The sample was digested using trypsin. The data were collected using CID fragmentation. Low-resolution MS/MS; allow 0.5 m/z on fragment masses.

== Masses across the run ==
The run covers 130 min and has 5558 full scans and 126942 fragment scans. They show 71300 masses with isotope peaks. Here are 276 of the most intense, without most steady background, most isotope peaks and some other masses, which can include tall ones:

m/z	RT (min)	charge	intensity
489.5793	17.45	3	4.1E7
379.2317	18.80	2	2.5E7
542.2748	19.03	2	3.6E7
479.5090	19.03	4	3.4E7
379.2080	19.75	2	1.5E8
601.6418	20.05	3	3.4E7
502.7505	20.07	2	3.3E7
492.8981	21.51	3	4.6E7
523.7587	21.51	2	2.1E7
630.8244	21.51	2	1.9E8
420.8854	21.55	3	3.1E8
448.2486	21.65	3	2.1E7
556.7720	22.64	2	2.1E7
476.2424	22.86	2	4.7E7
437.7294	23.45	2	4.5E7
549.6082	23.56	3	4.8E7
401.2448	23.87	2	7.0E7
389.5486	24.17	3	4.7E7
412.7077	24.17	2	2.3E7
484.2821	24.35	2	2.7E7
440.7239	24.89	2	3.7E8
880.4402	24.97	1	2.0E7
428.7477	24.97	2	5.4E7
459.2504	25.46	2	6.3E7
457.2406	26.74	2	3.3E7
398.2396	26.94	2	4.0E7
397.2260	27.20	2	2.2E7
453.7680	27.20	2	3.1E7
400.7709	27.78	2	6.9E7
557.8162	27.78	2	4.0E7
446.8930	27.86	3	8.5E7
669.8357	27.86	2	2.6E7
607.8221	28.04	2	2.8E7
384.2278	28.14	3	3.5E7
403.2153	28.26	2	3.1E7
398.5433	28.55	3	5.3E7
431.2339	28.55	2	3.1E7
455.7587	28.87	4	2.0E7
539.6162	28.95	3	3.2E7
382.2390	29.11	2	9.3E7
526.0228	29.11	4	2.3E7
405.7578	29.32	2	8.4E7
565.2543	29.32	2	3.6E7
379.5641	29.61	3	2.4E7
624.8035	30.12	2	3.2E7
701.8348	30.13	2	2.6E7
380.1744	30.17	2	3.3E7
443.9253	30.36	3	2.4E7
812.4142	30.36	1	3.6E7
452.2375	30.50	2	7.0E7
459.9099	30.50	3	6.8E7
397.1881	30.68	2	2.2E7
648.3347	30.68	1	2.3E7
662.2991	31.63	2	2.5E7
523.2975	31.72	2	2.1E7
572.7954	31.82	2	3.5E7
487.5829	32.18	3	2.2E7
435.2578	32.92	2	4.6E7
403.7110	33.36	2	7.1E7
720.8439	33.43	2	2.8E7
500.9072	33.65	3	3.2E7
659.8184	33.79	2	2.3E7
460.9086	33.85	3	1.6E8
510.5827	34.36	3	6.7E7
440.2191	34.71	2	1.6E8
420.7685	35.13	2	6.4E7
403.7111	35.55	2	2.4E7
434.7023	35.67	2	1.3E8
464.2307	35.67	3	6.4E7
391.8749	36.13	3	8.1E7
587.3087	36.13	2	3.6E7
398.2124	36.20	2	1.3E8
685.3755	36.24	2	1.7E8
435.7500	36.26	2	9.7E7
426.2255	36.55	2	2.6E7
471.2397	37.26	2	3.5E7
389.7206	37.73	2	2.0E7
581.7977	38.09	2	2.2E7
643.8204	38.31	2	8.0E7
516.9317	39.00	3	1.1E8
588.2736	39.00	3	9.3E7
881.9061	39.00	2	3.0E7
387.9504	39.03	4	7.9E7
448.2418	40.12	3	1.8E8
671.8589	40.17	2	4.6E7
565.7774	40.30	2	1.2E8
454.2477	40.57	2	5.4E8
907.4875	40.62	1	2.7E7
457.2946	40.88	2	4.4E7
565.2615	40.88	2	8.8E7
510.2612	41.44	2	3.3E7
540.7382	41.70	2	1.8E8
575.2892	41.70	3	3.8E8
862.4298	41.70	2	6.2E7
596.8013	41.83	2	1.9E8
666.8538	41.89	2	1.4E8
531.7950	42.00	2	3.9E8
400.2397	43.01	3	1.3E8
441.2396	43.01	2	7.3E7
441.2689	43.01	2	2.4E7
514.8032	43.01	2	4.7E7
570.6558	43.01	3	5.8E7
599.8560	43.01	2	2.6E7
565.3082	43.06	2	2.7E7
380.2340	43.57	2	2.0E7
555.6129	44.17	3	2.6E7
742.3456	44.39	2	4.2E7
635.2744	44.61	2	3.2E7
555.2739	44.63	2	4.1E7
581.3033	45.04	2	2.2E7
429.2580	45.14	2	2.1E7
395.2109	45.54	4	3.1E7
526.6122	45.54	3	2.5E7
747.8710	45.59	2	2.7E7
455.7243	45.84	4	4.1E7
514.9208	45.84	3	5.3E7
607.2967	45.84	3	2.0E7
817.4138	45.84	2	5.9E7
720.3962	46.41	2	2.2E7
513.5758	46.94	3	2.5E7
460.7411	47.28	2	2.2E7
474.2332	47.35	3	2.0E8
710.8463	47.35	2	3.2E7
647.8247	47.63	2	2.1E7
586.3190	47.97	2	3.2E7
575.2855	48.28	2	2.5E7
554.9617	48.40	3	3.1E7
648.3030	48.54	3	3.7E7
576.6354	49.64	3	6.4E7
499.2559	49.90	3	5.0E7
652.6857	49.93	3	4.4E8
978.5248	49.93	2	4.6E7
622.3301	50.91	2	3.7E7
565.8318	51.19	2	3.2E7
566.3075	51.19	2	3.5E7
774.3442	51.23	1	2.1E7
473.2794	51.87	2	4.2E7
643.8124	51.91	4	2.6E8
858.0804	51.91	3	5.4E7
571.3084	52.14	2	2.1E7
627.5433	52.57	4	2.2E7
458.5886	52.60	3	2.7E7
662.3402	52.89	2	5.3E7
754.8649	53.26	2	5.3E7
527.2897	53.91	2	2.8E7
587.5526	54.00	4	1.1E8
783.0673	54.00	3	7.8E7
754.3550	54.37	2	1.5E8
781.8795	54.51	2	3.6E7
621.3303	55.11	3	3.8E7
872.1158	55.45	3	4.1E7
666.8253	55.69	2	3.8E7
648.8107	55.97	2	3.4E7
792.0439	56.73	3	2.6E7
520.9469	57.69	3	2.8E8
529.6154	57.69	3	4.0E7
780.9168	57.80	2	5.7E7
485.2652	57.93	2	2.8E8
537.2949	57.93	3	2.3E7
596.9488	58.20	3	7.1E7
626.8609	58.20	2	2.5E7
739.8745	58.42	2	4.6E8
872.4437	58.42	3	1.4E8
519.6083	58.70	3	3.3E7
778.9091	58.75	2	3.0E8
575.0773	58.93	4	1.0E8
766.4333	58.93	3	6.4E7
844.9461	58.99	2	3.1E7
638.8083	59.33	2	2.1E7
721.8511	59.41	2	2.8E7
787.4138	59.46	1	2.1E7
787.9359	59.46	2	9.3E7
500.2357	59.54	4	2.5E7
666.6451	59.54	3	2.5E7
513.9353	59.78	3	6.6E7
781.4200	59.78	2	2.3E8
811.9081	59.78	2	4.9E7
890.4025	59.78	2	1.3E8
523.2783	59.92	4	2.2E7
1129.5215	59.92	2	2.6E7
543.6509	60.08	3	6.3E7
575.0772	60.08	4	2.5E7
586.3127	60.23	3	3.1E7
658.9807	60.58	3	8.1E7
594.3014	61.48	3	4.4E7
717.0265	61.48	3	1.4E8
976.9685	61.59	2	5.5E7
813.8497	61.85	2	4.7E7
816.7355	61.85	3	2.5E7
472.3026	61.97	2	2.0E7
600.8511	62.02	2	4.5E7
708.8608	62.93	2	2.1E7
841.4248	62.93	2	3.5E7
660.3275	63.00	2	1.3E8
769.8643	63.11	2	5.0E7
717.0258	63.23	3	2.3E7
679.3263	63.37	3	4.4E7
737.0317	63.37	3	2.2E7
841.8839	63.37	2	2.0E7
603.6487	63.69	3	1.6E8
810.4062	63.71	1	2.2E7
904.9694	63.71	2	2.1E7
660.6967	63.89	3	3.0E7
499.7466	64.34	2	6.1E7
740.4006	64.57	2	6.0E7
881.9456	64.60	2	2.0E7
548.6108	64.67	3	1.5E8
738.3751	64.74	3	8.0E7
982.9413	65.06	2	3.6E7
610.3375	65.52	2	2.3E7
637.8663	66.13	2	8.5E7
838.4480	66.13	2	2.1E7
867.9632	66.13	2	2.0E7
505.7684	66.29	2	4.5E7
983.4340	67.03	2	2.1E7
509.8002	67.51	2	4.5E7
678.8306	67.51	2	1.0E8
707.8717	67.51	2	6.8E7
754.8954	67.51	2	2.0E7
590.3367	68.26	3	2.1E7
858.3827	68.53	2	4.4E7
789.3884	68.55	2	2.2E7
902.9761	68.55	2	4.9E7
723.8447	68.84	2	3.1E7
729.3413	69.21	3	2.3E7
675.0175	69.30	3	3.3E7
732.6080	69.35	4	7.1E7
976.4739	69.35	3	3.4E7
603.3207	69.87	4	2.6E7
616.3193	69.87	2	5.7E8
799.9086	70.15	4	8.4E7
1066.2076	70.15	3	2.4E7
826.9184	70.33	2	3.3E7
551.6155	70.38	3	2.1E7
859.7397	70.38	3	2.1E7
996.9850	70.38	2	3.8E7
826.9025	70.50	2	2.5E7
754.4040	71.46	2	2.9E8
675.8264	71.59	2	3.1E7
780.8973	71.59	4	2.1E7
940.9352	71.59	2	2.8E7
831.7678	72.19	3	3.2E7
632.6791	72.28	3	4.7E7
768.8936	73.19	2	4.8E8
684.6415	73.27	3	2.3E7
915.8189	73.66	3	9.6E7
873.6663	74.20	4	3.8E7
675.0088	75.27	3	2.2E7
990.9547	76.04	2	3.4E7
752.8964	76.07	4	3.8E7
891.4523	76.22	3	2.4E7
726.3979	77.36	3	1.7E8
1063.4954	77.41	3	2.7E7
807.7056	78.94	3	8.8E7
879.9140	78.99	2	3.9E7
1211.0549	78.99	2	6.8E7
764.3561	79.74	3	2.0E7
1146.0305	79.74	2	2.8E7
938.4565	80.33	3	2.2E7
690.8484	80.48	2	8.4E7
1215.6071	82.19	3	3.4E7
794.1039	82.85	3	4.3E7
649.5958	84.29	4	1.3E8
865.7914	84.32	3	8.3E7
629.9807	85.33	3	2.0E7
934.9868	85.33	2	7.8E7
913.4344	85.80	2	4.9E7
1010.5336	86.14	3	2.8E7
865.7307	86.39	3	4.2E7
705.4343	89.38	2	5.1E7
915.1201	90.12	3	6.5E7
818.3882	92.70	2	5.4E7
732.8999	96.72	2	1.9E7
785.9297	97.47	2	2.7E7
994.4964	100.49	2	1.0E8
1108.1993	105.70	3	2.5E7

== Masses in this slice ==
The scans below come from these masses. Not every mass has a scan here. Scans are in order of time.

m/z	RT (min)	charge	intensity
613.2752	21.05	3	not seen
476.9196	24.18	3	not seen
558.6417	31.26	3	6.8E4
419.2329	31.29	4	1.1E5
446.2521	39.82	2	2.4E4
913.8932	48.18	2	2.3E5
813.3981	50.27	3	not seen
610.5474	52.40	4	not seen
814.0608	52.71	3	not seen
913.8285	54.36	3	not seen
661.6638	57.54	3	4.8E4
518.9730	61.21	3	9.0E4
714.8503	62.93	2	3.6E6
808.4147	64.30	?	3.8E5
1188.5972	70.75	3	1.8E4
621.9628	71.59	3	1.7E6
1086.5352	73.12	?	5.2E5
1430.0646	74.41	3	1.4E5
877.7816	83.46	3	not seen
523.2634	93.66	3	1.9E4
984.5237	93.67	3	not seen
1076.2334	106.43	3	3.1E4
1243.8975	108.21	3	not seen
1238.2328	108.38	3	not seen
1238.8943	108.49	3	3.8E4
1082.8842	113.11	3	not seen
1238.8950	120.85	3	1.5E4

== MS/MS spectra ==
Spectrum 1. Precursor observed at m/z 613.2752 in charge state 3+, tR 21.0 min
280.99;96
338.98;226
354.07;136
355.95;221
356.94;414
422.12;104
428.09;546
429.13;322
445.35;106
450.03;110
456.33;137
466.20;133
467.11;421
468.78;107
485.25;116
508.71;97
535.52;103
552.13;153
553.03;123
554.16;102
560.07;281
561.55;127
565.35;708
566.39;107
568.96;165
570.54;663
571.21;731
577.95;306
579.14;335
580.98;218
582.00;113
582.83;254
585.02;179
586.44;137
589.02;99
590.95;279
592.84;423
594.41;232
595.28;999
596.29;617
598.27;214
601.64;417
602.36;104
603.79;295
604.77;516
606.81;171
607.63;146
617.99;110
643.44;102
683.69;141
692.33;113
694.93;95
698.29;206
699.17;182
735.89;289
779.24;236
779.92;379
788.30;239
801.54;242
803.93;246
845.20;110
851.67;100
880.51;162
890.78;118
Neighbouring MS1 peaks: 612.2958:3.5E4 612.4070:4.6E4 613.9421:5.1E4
Interpreted peaks:
280.99  b2
535.52  y10 2+
571.21  y11 2+
692.33  y13 2+
698.29  b6
735.89  y14 2+
788.30  y7
803.93  b15 2+
Putative IDs:
1. [+42.0106]-THSSQDAGSHGIQEEGR - confident

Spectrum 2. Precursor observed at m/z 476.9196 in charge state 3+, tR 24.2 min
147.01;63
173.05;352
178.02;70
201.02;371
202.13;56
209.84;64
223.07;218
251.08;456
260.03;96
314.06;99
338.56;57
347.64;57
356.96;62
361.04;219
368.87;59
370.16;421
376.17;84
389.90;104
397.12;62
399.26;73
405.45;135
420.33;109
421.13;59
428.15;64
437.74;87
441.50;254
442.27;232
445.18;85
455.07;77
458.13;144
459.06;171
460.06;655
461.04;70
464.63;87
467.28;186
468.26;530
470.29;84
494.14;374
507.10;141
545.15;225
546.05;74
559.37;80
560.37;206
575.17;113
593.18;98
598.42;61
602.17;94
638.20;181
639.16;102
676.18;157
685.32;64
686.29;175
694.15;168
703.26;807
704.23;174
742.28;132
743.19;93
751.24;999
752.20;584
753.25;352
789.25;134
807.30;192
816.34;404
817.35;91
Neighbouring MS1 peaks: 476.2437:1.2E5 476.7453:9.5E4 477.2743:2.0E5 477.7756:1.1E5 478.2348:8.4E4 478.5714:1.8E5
Interpreted peaks:
147.01  y1
173.05  b2
260.03  y2
370.16  b7 2+
397.12  b4
560.37  y11 2+
686.29  y13 2+
Putative IDs:
1. GDHSKDVSGAKSLK - probable

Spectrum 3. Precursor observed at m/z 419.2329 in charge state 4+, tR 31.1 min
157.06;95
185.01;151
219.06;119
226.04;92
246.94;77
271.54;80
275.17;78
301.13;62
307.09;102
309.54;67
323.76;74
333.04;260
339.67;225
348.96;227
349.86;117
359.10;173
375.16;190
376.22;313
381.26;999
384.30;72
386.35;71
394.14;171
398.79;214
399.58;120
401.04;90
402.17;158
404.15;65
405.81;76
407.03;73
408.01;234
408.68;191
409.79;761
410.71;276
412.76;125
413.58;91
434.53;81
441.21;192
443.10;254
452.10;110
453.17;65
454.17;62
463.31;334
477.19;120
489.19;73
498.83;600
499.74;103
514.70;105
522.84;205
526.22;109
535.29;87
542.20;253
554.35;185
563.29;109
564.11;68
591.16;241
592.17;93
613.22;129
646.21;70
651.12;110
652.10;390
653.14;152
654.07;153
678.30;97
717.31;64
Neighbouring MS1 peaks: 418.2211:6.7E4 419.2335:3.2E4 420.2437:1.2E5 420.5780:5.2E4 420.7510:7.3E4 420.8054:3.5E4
Interpreted peaks:
226.04  b2
339.67  b6 2+
375.16  b7 2+
376.22  y10 3+
398.79  y7 2+
452.10  b4
463.31  y8 2+
489.19  b9 2+
498.83  y9 2+
563.29  y10 2+
652.10  b12 2+
678.30  b6
Putative IDs:
1. KPEPPEAEVPEVPKK - confident

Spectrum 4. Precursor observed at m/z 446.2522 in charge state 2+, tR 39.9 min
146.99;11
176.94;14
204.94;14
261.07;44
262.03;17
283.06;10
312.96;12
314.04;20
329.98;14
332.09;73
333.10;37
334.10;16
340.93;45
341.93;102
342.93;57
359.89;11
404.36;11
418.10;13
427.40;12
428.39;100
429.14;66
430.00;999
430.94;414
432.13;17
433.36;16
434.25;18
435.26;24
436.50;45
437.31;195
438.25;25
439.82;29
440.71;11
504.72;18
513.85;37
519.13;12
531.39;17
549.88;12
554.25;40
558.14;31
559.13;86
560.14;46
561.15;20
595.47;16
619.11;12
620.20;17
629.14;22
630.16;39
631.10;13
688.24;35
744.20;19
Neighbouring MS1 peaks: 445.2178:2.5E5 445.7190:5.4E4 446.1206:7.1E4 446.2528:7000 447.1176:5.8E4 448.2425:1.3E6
Interpreted peaks:
261.07  b2
314.04  b3-H2O
437.31  prec-H2O 2+
688.24  b6
Putative IDs:
1. M[+15.9949]IAEVKGK - probable

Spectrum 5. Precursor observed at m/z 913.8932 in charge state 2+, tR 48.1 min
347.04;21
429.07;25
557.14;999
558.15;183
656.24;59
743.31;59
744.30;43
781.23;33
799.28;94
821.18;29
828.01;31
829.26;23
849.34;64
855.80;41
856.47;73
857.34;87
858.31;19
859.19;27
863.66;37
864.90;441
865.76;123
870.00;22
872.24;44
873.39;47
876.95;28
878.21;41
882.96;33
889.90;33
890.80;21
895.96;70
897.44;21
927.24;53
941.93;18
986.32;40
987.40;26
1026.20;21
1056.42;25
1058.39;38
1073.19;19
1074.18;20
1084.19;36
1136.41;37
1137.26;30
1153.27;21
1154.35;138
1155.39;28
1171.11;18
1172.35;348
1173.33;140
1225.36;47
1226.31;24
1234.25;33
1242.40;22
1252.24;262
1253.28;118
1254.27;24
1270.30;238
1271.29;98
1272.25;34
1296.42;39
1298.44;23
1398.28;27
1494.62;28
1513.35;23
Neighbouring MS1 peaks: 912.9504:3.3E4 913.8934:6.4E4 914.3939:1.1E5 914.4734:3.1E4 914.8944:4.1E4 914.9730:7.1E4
Interpreted peaks:
347.04  y3
557.14  y5
558.15  y5 isotope
656.24  y6
743.31  y7
857.34  b10-H3PO4 or y16 2+
864.90  prec-H3PO4 2+
872.24  y8
927.24  a10
986.32  b11-H3PO4
987.40  b11-H3PO4 isotope
1058.39  y10
1073.19  b12-H3PO4
1084.19  b11
1153.27  b12-H2O
1172.35  b13-H3PO4
1173.33  b13-H3PO4 isotope
1225.36  y11
1226.31  y11 isotope
1242.40  a13
1252.24  b13-H2O
1253.28  b13-H2O isotope
1270.30  b13
1271.29  b13 isotope
1296.42  y12
Putative IDs:
1. GGSISEAS[+79.9663]GEESVPLGDR - probable

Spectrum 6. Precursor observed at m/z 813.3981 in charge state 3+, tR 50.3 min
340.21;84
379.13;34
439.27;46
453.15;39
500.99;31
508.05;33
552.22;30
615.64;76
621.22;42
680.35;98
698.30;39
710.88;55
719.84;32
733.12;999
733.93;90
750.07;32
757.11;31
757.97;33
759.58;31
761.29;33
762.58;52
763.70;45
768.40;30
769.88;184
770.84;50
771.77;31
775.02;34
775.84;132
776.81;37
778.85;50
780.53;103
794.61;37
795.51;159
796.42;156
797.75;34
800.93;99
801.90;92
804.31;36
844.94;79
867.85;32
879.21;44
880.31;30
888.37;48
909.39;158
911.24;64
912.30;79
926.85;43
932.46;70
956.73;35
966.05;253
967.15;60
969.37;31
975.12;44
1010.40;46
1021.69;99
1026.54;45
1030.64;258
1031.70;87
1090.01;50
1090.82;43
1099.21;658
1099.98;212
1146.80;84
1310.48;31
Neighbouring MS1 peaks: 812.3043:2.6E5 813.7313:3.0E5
Interpreted peaks:
379.13  b3
621.22  b5
680.35  y12 2+
733.12  y19 3+
769.88  y20-H2O 3+
775.84  b13 2+ or y20 3+
780.53  y14 2+
844.94  y15 2+
888.37  y8
909.39  y16 2+
966.05  y17 2+
1021.69  y18-H2O 2+
1030.64  y18 2+
1099.21  y19 2+
1146.80  b20 2+
Putative IDs:
1. IQHELEEAEERADIAESQVNK - possible
2. LQHELEEAEERADIAESQVNK - possible
I/L variants: identical fragment masses.

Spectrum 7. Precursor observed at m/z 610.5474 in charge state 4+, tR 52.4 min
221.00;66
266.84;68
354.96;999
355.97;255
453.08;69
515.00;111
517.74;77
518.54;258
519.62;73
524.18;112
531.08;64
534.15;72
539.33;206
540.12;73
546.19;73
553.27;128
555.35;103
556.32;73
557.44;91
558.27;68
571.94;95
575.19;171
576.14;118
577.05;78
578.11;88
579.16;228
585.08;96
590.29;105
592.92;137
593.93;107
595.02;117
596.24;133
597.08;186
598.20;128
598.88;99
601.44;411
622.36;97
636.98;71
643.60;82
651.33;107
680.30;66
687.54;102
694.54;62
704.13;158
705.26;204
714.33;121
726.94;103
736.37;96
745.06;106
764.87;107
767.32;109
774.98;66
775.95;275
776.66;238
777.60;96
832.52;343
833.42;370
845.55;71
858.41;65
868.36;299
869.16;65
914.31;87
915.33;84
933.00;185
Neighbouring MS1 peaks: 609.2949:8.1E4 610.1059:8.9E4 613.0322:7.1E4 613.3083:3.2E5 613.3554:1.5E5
Interpreted peaks:
575.19  y5
622.36  b5
680.30  y12 2+
745.06  y13 2+
776.66  b13 2+
832.52  b14 2+
868.36  b15 2+
933.00  b16 2+
Putative IDs:
1. IQ[+0.9840]HELEEAEERADIAESQVNK - likely
2. IQHELEEAEERADIAESQVN[+0.9840]K - unlikely
3. IQHELEEAEERADIAESQ[+0.9840]VNK - unlikely
These differ only in where the modification sits.

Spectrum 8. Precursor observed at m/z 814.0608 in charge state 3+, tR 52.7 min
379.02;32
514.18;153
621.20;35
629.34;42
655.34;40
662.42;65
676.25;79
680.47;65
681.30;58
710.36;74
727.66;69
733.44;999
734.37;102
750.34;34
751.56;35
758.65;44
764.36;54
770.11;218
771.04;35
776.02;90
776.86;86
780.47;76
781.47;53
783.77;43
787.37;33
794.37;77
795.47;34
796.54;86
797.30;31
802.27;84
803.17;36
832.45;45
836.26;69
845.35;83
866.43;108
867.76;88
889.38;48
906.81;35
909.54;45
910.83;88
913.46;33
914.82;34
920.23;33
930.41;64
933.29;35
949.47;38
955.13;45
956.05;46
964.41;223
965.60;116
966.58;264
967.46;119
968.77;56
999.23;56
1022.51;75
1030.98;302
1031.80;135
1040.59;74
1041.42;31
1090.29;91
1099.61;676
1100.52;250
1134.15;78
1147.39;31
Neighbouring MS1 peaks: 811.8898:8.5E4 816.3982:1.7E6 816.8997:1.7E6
Interpreted peaks:
621.20  b5
733.44  y19 3+ or b6-NH3
750.34  b6
776.02  b13 2+
832.45  b14 2+
845.35  y15 2+
867.76  b15 2+
889.38  y8
966.58  y17 2+
1030.98  y18 2+
1040.59  b18 2+
1090.29  b19 2+
1099.61  y19 2+
Putative IDs:
1. IQHELEEAEERADIAESQ[+0.9840]VNK via the M+1 peak - probable

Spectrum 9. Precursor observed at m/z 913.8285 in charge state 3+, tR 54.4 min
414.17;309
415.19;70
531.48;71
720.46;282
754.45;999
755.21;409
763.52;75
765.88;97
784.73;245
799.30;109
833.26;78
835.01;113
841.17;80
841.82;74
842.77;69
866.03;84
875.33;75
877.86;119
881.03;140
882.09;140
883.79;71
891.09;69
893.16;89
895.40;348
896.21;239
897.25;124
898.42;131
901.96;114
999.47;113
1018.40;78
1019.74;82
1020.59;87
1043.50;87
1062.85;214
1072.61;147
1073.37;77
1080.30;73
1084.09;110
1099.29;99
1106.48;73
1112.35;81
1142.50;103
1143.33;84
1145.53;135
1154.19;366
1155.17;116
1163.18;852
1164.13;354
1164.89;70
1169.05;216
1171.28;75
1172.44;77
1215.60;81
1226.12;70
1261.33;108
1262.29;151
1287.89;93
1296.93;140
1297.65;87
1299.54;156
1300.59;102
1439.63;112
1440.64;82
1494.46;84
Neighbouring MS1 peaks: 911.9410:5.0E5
Interpreted peaks:
414.17  y4
415.19  y4 isotope
720.46  y14 2+
784.73  y15 2+
799.30  b17 2+
841.17  y16 2+
877.86  b19 2+
999.47  b21 2+
1062.85  b22 2+
1084.09  y22 2+
1106.48  b23 2+
1142.50  y11
1143.33  y11 isotope
1154.19  b24-H2O 2+
1163.18  b24 2+
1169.05  y24 2+
1261.33  b26 2+
1287.89  b27-H2O 2+
1296.93  b27 2+
1299.54  b14
1300.59  b14 isotope
1439.63  y14
1440.64  y14 isotope
Putative IDs:
1. STNVAVDSGGGLLKPTVASQNQSLPVAK via the M+1 peak - likely

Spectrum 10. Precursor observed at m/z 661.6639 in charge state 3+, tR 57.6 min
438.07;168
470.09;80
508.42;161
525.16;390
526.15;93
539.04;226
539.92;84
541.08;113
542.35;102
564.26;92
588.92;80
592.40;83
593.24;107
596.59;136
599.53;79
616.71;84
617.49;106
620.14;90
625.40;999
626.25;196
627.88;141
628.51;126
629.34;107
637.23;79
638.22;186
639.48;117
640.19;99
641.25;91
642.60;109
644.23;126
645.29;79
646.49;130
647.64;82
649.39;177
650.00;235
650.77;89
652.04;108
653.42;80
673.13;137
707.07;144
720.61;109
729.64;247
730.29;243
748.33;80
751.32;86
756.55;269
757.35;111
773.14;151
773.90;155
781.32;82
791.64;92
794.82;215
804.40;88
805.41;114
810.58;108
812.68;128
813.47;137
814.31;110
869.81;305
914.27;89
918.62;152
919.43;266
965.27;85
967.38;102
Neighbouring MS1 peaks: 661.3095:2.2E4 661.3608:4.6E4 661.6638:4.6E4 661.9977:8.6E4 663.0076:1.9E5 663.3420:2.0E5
Interpreted peaks:
438.07  y3
525.16  y4
526.15  y4 isotope
564.26  y9 2+
599.53  y10 2+
616.71  b11 2+
638.22  y5
751.32  y6
869.81  y15-NH3 2+ or y15-H2O 2+
967.38  y8
Putative IDs:
1. KVEALDEAC[+57.0215]TDLLSYQK - confident

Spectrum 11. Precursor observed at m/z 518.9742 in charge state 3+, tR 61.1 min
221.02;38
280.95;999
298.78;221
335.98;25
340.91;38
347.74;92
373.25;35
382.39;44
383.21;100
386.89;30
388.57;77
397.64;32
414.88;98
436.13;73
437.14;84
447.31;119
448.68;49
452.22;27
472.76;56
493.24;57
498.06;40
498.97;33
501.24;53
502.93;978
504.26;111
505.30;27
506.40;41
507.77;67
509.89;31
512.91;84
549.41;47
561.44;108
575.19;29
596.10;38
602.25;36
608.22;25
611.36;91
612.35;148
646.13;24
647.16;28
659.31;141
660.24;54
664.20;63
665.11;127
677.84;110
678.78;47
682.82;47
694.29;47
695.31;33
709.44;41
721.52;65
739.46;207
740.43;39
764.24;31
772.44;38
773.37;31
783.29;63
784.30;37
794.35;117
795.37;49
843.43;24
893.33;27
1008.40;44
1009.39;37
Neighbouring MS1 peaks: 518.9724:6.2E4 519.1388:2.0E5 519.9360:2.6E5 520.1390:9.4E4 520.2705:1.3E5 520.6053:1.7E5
Interpreted peaks:
383.21  b8-H2O 2+
386.89  y7 2+
472.76  y9 2+
498.06  b5
501.24  y4
512.91  prec-H2O 3+
611.36  b6
659.31  y6
660.24  y6 isotope
709.44  y14 2+
772.44  y7
783.29  b8
784.30  b8 isotope
843.43  y8
Putative IDs:
1. HGCTVLTALGTILKK - probable

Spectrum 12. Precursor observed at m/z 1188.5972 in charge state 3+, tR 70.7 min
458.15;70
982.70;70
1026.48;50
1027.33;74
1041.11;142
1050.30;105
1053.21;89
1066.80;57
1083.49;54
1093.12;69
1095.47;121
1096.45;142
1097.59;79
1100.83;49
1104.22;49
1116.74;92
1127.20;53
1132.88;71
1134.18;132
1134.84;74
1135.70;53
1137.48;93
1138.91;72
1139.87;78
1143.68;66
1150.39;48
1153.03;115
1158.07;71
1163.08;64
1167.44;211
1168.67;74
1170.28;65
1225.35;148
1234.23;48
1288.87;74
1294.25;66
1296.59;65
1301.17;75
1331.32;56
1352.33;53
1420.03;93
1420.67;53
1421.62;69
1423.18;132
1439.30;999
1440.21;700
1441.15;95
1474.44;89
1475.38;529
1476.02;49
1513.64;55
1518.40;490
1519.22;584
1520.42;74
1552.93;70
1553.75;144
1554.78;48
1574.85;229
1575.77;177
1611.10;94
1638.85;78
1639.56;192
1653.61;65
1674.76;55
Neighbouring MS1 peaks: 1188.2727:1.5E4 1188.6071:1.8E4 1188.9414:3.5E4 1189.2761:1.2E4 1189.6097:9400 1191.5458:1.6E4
Interpreted peaks:
458.15  y4
1050.30  y29 3+
1053.21  y18 2+
1096.45  y10
1097.59  y10 isotope
1116.74  y32 3+
1134.18  b22 2+
1167.44  y11
1225.35  b24-H2O 2+
1234.23  b24 2+
1296.59  y12
1439.30  y26 2+ or b28 2+
1518.40  y28 2+
1553.75  b30 2+ or b17-H2O
1574.85  y29 2+
1638.85  y31 2+
Putative IDs:
1. NTAGAISAPSESTGTIIC[+57.0215]KDEYEAPTIVLDPTIK via the M+1 peak - likely
2. N[+0.9840]TAGAISAPSESTGTIIC[+57.0215]KDEYEAPTIVLDPTIK - unlikely
The 1 Da shift has two readings: isotope or deamidation.

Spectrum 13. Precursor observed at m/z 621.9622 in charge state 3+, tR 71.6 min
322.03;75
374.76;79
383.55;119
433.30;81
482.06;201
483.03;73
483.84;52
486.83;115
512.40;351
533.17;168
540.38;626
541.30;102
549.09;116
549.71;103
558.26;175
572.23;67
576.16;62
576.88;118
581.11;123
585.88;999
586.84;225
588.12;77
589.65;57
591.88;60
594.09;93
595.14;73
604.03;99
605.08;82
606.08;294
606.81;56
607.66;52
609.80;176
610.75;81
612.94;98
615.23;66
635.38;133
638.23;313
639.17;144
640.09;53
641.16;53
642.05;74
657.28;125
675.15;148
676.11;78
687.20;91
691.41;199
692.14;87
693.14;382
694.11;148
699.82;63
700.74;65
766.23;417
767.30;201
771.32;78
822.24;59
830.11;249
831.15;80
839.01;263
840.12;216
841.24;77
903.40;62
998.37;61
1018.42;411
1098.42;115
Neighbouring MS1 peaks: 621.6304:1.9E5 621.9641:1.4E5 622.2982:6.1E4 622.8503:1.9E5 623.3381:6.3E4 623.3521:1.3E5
Interpreted peaks:
322.03  y2
383.55  y6 2+
433.30  y7 2+
482.06  y3
483.03  y3 isotope
512.40  y9 2+
540.38  b10-H2O 2+
549.09  b10 2+
576.16  b5-H2O
581.11  y4
585.88  y10 2+
594.09  b5
635.38  y11 2+
638.23  y5
639.17  y5 isotope
675.15  b6-H2O
676.11  b6-H2O isotope
691.41  b13 2+
693.14  b6
694.11  b6 isotope
699.82  y12 2+
766.23  y6
767.30  y6 isotope
771.32  b14 2+
822.24  b7-H2O
839.01  y14 2+
998.37  b9
Putative IDs:
1. SVDYEVFGTVQGVC[+57.0215]FR via the M+1 peak - probable

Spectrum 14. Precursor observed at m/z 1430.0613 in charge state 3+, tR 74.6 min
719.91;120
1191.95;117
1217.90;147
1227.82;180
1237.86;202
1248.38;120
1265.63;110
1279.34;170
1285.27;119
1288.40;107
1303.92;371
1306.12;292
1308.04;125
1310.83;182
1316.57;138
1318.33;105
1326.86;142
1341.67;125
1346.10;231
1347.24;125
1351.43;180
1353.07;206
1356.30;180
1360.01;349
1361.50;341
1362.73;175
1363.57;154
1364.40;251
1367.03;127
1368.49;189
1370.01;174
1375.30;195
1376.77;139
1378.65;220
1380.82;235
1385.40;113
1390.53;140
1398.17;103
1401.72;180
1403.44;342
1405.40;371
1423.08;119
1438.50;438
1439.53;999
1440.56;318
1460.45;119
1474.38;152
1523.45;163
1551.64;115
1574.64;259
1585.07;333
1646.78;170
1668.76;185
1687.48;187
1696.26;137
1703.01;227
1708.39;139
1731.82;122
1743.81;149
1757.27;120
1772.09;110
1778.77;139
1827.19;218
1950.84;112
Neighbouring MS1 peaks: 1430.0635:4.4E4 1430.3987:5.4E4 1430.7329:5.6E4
Interpreted peaks:
719.91  y14 2+
1237.86  b34 3+
1341.67  y13
1360.01  b24-H2O 2+
1361.50  b12
1405.40  y26-H2O 2+
1438.50  y14
1551.64  y15
1585.07  y29 2+
1778.77  y17
1950.84  y19
Putative IDs:
1. LQAIHLEGEKEIVIYQDDLEGDVQIPGPPTNVQASEVSR via the M+1 peak - possible
2. LQAIHLEGEKEIVIYQ[+0.9840]DDLEGDVQIPGPPTNVQASEVSR - unlikely
3. LQ[+0.9840]AIHLEGEKEIVIYQDDLEGDVQIPGPPTNVQASEVSR - unlikely

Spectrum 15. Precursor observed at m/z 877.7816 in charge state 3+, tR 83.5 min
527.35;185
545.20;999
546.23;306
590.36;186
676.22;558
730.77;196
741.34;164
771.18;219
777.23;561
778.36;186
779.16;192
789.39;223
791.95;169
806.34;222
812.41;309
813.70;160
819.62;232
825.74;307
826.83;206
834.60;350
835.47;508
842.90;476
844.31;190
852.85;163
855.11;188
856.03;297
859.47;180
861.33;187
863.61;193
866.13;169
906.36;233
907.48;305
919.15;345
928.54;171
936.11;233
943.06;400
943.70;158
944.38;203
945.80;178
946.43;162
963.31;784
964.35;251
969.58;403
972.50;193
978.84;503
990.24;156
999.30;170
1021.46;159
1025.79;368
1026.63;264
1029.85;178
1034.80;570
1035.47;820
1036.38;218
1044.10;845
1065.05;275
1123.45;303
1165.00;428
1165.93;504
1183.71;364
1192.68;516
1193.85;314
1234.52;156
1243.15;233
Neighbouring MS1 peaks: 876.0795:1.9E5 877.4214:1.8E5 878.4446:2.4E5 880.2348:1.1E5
Interpreted peaks:
545.20  y5
546.23  y5 isotope
676.22  y6
777.23  y7
806.34  a8
863.61  b17 2+
906.36  y8
963.31  y9
964.35  y9 isotope
978.84  b19 2+
1044.10  b20 2+
1123.45  b11
1192.68  b23 2+
1243.15  b24 2+
Putative IDs:
1. GLQVVEHACSVTSLMLGETMPSITK - probable

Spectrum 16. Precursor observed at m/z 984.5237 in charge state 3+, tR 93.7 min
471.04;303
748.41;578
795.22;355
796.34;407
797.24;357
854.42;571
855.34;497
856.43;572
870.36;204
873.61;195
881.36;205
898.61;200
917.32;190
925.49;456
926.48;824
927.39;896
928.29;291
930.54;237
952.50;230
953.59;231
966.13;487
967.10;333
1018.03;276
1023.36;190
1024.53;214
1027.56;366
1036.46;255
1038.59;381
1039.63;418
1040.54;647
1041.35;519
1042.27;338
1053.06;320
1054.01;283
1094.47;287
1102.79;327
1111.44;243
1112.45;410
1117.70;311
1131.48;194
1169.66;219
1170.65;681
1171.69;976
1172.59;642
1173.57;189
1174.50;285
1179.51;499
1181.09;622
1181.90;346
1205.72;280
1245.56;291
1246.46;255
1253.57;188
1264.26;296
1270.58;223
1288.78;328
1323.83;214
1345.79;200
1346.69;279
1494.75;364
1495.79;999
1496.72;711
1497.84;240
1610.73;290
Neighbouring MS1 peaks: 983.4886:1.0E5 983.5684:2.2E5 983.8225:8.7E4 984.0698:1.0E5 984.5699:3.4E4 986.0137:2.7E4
Interpreted peaks:
917.32  b8 or y16 2+
1018.03  y18 2+
1053.06  y19 2+
1094.47  y9
1181.09  y21 2+
1245.56  y22 2+
1270.58  b23-H2O 2+
1345.79  y24 2+
Putative IDs:
1. LFSLEQQASILQVLNTASDKELEAFR via the M+1 peak - possible

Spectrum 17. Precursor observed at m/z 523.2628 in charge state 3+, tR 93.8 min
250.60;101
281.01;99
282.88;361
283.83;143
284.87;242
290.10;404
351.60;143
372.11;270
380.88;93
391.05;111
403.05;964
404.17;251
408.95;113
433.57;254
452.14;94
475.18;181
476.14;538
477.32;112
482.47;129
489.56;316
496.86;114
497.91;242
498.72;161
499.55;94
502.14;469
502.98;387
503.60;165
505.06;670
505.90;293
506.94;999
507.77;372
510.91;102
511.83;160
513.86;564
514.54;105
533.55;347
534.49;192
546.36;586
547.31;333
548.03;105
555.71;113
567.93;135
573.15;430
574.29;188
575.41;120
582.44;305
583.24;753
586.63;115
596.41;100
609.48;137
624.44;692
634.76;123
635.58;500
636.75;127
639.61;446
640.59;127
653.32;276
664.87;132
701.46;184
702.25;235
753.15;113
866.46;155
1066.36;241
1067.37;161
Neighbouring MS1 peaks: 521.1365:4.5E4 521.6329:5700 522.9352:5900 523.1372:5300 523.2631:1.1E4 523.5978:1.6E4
Interpreted peaks:
290.10  y2
351.60  y6 2+
403.05  y3
404.17  y3 isotope
433.57  b8 2+
476.14  b4
477.32  b4 isotope
502.14  y4
533.55  b10 2+
573.15  y5
574.29  y5 isotope
583.24  b11 2+
596.41  y11 2+
639.61  b12 2+
653.32  y12 2+
702.25  y6
753.15  b7
866.46  b8
1066.36  b10
1067.37  b10 isotope
Putative IDs:
1. DFNVGGYIQ[+0.9840]AVLDR - probable
2. DFN[+0.9840]VGGYIQAVLDR - unlikely
These differ only in where the modification sits.

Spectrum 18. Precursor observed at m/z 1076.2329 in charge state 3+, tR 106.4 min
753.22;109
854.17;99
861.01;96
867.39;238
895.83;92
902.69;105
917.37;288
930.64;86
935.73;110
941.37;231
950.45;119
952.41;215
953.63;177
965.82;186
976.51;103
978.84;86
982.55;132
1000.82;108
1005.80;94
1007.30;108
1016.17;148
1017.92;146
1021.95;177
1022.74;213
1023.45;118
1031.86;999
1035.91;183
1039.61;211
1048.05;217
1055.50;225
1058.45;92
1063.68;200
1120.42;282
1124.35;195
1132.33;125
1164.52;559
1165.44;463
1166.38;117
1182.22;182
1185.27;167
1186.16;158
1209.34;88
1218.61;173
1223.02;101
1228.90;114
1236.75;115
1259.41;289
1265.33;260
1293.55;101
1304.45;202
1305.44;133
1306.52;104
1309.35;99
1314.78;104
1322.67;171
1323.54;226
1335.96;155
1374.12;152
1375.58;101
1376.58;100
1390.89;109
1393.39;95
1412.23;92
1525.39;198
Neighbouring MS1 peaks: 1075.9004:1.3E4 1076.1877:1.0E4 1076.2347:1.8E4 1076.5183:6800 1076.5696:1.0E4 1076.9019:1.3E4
Interpreted peaks:
867.39  b15 2+
952.41  b17 2+ or y7-H2O
1031.86  b19 2+
1164.52  y9
1165.44  y9 isotope
1322.67  y11
1323.54  b24 2+
Putative IDs:
1. SIEVLKEYDVMLLAEVAGTPPFEITWFK via the M+1 peak - probable

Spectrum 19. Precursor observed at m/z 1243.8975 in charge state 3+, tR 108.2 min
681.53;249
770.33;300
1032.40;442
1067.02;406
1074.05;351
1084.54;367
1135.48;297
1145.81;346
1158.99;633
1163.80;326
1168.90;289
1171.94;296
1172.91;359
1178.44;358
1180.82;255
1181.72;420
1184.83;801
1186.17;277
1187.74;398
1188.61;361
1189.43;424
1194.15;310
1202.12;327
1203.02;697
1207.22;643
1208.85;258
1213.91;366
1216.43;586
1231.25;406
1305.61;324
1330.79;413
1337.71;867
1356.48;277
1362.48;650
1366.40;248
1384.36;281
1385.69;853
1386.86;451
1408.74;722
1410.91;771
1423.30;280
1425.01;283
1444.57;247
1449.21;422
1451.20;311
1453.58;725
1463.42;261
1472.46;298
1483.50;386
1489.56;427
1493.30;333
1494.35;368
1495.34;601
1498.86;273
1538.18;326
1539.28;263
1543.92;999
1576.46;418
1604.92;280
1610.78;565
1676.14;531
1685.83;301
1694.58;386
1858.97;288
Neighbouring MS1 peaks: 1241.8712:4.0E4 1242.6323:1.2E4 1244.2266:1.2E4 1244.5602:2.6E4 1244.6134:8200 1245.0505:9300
Interpreted peaks:
1084.54  b21 2+
1184.83  b23 2+
1305.61  y10
1356.48  y24 2+
1362.48  y11
1366.40  b13
1384.36  y25 2+
1472.46  b28 2+
1676.14  b31 2+
Putative IDs:
1. FMLN[+0.9840]GALTIGTMDGANVEMAEEAGEENFFIFGM[+15.9949]R - unlikely
2. FMLNGALTIGTMDGANVEMAEEAGEENFFIFGM[+15.9949]R via the M+1 peak - unlikely
The 1 Da shift has two readings: isotope or deamidation.

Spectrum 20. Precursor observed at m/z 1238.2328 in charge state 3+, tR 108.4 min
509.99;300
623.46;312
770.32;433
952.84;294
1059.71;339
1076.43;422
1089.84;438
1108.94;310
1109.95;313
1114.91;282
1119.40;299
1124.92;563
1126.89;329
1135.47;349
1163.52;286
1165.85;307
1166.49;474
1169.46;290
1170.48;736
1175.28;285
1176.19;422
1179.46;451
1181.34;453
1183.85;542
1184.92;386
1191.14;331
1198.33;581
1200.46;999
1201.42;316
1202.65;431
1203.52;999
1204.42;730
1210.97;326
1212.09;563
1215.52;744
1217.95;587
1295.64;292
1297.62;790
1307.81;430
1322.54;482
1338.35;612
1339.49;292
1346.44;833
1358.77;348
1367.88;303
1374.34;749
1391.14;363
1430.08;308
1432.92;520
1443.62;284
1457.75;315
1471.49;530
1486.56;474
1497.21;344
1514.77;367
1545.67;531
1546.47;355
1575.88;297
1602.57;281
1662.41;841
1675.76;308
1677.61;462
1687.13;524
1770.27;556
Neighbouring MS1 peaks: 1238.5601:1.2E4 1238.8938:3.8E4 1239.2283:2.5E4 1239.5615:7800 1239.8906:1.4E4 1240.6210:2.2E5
Interpreted peaks:
623.46  y5
770.32  y6
1119.40  b11
1183.85  b23 2+
1297.62  y23 2+
1346.44  y11
1545.67  b29 2+
1575.88  y29 2+
1602.57  b30 2+
1675.76  y14
1770.27  b33 2+
Putative IDs:
1. FMLNGALTIGTMDGANVEMAEEAGEENFFIFGMR - probable

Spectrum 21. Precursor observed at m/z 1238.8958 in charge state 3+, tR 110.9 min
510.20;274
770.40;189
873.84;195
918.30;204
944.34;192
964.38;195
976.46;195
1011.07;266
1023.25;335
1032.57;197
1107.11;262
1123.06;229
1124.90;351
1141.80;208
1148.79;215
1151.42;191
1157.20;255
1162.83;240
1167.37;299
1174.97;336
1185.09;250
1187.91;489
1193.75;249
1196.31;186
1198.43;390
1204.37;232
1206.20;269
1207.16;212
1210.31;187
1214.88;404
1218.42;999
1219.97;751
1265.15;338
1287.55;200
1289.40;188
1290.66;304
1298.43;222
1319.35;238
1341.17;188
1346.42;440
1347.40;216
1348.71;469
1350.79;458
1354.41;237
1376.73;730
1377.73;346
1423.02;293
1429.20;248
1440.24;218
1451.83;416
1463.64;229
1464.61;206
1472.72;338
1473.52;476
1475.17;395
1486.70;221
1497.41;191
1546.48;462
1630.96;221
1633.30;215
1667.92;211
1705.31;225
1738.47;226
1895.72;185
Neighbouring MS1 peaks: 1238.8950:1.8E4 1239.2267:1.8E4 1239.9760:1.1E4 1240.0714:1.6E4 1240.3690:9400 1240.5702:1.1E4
Interpreted peaks:
510.20  y4
770.40  y6
1032.57  y8
1148.79  b22 2+
1174.97  y21 2+
1290.66  y10
1298.43  y23 2+
1348.71  y24 2+
1463.64  b28-H2O 2+
1472.72  b28 2+
1546.48  b29 2+
Putative IDs:
1. FMLNGALTIGTMDGANVEMAEEAGEEN[+0.9840]FFIFGMR via the M+1 peak - possible
2. FMLN[+0.9840]GALTIGTMDGANVEMAEEAGEENFFIFGMR via the M+1 peak - unlikely
3. FMLN[+0.9840]GALTIGTMDGAN[+0.9840]VEMAEEAGEENFFIFGMR - unlikely

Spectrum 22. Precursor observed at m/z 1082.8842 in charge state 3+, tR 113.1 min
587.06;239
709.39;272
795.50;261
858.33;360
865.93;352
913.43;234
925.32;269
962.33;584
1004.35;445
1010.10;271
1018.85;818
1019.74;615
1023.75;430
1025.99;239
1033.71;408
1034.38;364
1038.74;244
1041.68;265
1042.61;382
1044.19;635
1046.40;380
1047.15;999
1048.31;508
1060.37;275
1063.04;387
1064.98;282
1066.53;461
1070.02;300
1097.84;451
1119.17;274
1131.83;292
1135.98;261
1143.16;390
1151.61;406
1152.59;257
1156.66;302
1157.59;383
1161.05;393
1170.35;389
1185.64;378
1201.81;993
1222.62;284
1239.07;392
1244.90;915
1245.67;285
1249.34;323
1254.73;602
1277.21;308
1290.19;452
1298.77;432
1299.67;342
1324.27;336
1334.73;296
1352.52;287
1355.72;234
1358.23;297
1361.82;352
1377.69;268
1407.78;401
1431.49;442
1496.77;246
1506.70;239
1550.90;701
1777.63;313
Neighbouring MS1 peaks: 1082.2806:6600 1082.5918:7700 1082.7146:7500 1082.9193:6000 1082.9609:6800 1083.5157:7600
Interpreted peaks:
709.39  y7
925.32  b9
1004.35  y10
1151.61  y11
1152.59  y11 isotope
1161.05  y21 2+ or b21-H2O 2+
1170.35  b21 2+
1239.07  y23 2+
1298.77  y12
1299.67  y12 isotope
1352.52  y25 2+
1777.63  b16
Putative IDs:
1. INGC[+57.0215]PVQGVFESFNLDGLFFPVVSFSAGIK via the M+1 peak - probable

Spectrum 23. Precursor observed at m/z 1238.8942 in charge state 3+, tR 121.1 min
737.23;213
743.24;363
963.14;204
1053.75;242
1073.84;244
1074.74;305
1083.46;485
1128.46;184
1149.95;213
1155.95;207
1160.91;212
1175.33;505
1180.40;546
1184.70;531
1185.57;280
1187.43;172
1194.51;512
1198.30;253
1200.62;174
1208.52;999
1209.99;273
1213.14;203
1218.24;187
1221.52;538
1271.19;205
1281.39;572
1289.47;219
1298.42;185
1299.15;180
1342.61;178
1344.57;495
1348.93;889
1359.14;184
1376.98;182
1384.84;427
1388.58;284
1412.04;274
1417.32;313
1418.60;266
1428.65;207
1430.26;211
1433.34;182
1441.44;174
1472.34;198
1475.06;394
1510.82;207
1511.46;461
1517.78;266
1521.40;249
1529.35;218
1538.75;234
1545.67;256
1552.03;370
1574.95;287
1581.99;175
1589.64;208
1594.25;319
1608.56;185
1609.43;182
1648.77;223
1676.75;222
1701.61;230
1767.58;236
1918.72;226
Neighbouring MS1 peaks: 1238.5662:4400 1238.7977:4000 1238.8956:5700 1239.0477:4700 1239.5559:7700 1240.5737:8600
Interpreted peaks:
1053.75  y18 2+
1175.33  y21 2+
1184.70  b23 2+
1213.14  b24 2+
1289.47  y10
1298.42  y23 2+
1348.93  y24 2+
1376.98  y25 2+
1608.56  b16
1609.43  b16 isotope
1676.75  b31 2+
Putative IDs:
1. FMLNGALTIGTMDGAN[+0.9840]VEMAEEAGEENFFIFGMR via the M+1 peak - unlikely
2. FMLN[+0.9840]GALTIGTMDGANVEMAEEAGEENFFIFGMR via the M+1 peak - unlikely

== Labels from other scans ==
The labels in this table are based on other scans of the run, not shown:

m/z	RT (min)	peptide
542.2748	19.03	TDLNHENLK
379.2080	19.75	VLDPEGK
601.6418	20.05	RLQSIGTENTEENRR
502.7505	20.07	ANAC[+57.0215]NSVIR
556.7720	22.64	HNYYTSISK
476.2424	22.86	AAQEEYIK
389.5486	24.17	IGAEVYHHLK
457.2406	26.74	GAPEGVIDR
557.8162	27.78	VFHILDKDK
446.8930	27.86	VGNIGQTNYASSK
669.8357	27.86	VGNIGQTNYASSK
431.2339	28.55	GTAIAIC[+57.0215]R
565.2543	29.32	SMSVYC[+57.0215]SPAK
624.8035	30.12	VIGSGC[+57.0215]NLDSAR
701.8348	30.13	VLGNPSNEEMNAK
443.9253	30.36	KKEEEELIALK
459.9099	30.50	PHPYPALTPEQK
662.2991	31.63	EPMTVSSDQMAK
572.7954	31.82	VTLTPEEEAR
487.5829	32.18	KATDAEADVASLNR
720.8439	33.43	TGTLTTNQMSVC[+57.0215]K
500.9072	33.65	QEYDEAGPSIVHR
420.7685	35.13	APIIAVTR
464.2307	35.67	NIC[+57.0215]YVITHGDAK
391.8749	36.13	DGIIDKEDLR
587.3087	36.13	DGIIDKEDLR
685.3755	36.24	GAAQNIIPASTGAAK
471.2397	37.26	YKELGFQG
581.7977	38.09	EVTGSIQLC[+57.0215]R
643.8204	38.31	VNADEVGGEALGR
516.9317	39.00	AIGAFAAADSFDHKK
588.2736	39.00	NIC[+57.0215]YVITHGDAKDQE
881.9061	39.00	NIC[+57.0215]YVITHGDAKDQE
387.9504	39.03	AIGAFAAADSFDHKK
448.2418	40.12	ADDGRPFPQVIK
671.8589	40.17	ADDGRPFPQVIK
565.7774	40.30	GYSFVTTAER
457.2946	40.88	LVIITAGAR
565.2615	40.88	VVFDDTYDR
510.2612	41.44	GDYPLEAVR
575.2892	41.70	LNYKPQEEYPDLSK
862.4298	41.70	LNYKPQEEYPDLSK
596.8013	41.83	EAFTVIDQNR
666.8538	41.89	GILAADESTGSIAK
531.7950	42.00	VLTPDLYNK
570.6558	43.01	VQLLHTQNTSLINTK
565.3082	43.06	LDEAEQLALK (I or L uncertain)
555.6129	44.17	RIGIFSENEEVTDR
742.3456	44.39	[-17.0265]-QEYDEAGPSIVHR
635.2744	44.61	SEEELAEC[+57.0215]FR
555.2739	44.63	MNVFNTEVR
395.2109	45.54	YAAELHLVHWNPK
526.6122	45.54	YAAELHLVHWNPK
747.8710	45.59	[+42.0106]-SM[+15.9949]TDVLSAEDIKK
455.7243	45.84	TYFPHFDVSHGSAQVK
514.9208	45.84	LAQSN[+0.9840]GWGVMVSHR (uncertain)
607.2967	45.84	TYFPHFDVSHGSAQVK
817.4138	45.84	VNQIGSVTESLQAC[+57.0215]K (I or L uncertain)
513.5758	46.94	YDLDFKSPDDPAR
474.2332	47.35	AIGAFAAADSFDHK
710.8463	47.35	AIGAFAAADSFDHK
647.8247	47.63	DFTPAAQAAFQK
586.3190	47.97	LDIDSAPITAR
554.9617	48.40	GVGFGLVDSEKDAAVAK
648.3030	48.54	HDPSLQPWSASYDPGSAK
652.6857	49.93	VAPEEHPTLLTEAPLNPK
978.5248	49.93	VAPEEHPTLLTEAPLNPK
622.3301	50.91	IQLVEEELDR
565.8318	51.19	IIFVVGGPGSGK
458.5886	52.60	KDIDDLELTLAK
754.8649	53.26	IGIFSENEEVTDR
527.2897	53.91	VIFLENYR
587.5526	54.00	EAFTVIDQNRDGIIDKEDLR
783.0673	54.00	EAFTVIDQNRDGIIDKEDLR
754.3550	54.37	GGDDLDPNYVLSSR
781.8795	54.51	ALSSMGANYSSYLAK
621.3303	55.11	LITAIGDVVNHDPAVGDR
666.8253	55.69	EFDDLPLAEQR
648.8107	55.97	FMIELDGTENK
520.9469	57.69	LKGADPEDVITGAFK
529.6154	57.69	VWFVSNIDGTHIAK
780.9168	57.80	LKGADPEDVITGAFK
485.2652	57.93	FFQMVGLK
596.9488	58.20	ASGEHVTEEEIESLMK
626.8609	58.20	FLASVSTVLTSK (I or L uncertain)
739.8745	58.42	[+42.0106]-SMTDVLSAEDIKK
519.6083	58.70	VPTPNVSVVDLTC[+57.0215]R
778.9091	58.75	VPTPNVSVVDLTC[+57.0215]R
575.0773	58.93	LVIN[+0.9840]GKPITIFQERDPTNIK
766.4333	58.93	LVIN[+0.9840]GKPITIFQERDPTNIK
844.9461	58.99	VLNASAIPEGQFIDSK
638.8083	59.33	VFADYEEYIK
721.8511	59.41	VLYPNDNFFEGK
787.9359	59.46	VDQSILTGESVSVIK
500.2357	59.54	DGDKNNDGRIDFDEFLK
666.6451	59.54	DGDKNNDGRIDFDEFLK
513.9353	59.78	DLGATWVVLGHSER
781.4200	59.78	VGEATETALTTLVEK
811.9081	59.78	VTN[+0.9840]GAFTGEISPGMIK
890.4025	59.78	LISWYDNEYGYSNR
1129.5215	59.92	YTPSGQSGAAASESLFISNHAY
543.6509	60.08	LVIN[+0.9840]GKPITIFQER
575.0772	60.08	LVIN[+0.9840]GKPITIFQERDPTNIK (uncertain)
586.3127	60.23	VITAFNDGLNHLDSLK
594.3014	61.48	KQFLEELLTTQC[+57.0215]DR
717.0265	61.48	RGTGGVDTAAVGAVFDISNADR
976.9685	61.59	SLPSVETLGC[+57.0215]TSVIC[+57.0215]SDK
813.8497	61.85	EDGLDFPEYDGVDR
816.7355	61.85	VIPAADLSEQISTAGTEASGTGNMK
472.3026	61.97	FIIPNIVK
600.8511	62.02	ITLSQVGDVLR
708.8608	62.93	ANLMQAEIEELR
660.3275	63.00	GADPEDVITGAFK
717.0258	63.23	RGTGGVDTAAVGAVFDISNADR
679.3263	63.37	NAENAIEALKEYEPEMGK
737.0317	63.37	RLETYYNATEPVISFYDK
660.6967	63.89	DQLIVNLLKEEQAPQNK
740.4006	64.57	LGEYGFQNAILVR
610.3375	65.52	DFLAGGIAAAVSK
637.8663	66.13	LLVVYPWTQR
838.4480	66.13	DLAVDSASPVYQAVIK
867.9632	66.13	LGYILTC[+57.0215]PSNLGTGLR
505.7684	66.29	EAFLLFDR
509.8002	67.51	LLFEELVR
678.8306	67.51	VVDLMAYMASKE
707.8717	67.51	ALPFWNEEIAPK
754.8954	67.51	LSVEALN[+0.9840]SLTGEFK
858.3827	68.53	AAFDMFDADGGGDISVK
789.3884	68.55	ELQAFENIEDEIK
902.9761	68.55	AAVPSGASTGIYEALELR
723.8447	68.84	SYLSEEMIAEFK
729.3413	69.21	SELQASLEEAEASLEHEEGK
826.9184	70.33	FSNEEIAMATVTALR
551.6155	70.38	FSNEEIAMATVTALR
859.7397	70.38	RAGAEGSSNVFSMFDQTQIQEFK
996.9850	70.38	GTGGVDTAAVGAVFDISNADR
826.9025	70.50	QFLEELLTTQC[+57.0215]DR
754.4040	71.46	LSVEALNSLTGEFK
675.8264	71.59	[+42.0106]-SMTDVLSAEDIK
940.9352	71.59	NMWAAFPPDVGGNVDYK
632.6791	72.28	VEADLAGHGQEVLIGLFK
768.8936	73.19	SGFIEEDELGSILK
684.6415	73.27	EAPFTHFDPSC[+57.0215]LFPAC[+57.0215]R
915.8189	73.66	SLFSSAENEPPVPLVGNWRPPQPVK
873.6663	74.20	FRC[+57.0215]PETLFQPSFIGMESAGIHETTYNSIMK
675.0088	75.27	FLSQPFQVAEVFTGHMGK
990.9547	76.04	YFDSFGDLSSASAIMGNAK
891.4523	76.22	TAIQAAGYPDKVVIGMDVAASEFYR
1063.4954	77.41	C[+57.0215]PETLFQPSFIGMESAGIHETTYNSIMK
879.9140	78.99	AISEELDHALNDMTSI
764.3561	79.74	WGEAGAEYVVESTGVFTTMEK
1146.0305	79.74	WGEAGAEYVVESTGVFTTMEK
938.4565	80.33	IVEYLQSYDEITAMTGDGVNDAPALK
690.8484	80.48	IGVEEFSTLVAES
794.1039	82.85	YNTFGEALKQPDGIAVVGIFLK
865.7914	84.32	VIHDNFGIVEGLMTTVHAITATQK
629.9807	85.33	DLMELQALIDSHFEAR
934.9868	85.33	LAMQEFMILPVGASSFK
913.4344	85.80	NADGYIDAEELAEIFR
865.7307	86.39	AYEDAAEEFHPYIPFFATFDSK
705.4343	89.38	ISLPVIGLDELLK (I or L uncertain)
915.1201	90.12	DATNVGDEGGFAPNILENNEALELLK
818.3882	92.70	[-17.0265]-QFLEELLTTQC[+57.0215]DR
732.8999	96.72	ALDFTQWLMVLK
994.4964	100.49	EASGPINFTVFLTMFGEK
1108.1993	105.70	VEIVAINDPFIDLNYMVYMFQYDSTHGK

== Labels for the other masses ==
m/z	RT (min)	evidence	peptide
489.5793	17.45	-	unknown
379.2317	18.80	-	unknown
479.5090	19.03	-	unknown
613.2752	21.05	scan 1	[+42.0106]-THSSQDAGSHGIQEEGR
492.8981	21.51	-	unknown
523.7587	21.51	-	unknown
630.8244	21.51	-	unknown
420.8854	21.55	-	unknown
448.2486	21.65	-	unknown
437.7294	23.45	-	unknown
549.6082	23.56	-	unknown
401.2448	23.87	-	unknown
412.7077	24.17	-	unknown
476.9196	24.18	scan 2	GDHSKDVSGAKSLK
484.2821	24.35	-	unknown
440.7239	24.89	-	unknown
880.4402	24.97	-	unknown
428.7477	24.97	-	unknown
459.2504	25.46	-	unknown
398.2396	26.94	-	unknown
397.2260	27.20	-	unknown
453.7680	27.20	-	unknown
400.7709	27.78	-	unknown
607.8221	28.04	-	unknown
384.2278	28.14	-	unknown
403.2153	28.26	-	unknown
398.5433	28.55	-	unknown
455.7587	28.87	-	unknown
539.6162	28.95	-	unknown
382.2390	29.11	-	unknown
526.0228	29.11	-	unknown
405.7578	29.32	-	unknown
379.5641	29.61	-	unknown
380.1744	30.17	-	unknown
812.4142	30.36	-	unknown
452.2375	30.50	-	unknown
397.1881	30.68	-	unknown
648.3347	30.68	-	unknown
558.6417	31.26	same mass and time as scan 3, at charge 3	KPEPPEAEVPEVPKK
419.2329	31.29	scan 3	KPEPPEAEVPEVPKK
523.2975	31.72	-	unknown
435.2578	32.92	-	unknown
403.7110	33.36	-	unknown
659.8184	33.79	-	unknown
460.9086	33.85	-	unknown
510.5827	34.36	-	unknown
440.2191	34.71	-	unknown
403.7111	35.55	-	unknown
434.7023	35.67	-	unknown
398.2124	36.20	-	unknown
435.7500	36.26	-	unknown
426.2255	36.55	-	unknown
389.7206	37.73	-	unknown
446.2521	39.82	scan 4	M[+15.9949]IAEVKGK
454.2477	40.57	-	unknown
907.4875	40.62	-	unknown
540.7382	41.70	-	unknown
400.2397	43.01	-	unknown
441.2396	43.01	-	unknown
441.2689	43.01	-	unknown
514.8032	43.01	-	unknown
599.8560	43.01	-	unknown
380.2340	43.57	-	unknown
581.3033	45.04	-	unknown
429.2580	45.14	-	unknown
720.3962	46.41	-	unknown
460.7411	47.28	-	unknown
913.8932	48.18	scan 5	GGSISEAS[+79.9663]GEESVPLGDR
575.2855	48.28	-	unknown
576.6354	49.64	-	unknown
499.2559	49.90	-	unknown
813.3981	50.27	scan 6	IQHELEEAEERADIAESQVNK (I or L uncertain)
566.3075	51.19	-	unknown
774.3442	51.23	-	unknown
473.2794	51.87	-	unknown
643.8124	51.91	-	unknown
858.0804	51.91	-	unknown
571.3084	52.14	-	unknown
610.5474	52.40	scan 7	IQ[+0.9840]HELEEAEERADIAESQVNK (site uncertain)
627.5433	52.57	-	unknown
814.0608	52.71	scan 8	IQHELEEAEERADIAESQ[+0.9840]VNK via the M+1 peak
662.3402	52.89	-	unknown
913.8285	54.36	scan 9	STNVAVDSGGGLLKPTVASQNQSLPVAK via the M+1 peak (uncertain)
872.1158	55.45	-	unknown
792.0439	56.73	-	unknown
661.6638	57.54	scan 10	KVEALDEAC[+57.0215]TDLLSYQK
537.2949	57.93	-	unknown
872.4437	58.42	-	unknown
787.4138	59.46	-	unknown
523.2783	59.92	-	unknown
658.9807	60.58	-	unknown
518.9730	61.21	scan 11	HGCTVLTALGTILKK
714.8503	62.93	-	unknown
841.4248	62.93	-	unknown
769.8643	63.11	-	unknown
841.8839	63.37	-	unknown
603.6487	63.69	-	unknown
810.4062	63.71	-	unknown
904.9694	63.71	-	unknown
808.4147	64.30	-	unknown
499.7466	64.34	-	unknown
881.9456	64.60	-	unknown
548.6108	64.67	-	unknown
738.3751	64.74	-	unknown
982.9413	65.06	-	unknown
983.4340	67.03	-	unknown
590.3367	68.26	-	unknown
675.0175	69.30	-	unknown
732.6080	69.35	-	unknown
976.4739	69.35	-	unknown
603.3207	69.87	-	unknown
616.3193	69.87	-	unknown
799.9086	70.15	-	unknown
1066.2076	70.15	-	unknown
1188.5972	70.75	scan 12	NTAGAISAPSESTGTIIC[+57.0215]KDEYEAPTIVLDPTIK via the M+1 peak (uncertain)
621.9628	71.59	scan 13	SVDYEVFGTVQGVC[+57.0215]FR via the M+1 peak
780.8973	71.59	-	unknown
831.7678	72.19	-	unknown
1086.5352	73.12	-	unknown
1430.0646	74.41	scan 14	LQAIHLEGEKEIVIYQDDLEGDVQIPGPPTNVQASEVSR via the M+1 peak (only a guess)
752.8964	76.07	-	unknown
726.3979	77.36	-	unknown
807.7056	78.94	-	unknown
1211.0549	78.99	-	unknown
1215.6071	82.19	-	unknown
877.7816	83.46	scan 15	GLQVVEHACSVTSLMLGETMPSITK
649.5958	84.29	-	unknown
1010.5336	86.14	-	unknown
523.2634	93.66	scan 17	DFNVGGYIQ[+0.9840]AVLDR (site uncertain)
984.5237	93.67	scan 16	LFSLEQQASILQVLNTASDKELEAFR via the M+1 peak (uncertain)
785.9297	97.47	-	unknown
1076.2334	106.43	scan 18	SIEVLKEYDVMLLAEVAGTPPFEITWFK via the M+1 peak
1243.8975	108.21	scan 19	FMLN[+0.9840]GALTIGTMDGANVEMAEEAGEENFFIFGM[+15.9949]R (only a guess)
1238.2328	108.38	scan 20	FMLNGALTIGTMDGANVEMAEEAGEENFFIFGMR
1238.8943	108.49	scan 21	FMLNGALTIGTMDGANVEMAEEAGEEN[+0.9840]FFIFGMR via the M+1 peak (modification uncertain)
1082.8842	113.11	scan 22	INGC[+57.0215]PVQGVFESFNLDGLFFPVVSFSAGIK via the M+1 peak
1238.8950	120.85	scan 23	FMLNGALTIGTMDGAN[+0.9840]VEMAEEAGEENFFIFGMR via the M+1 peak (only a guess)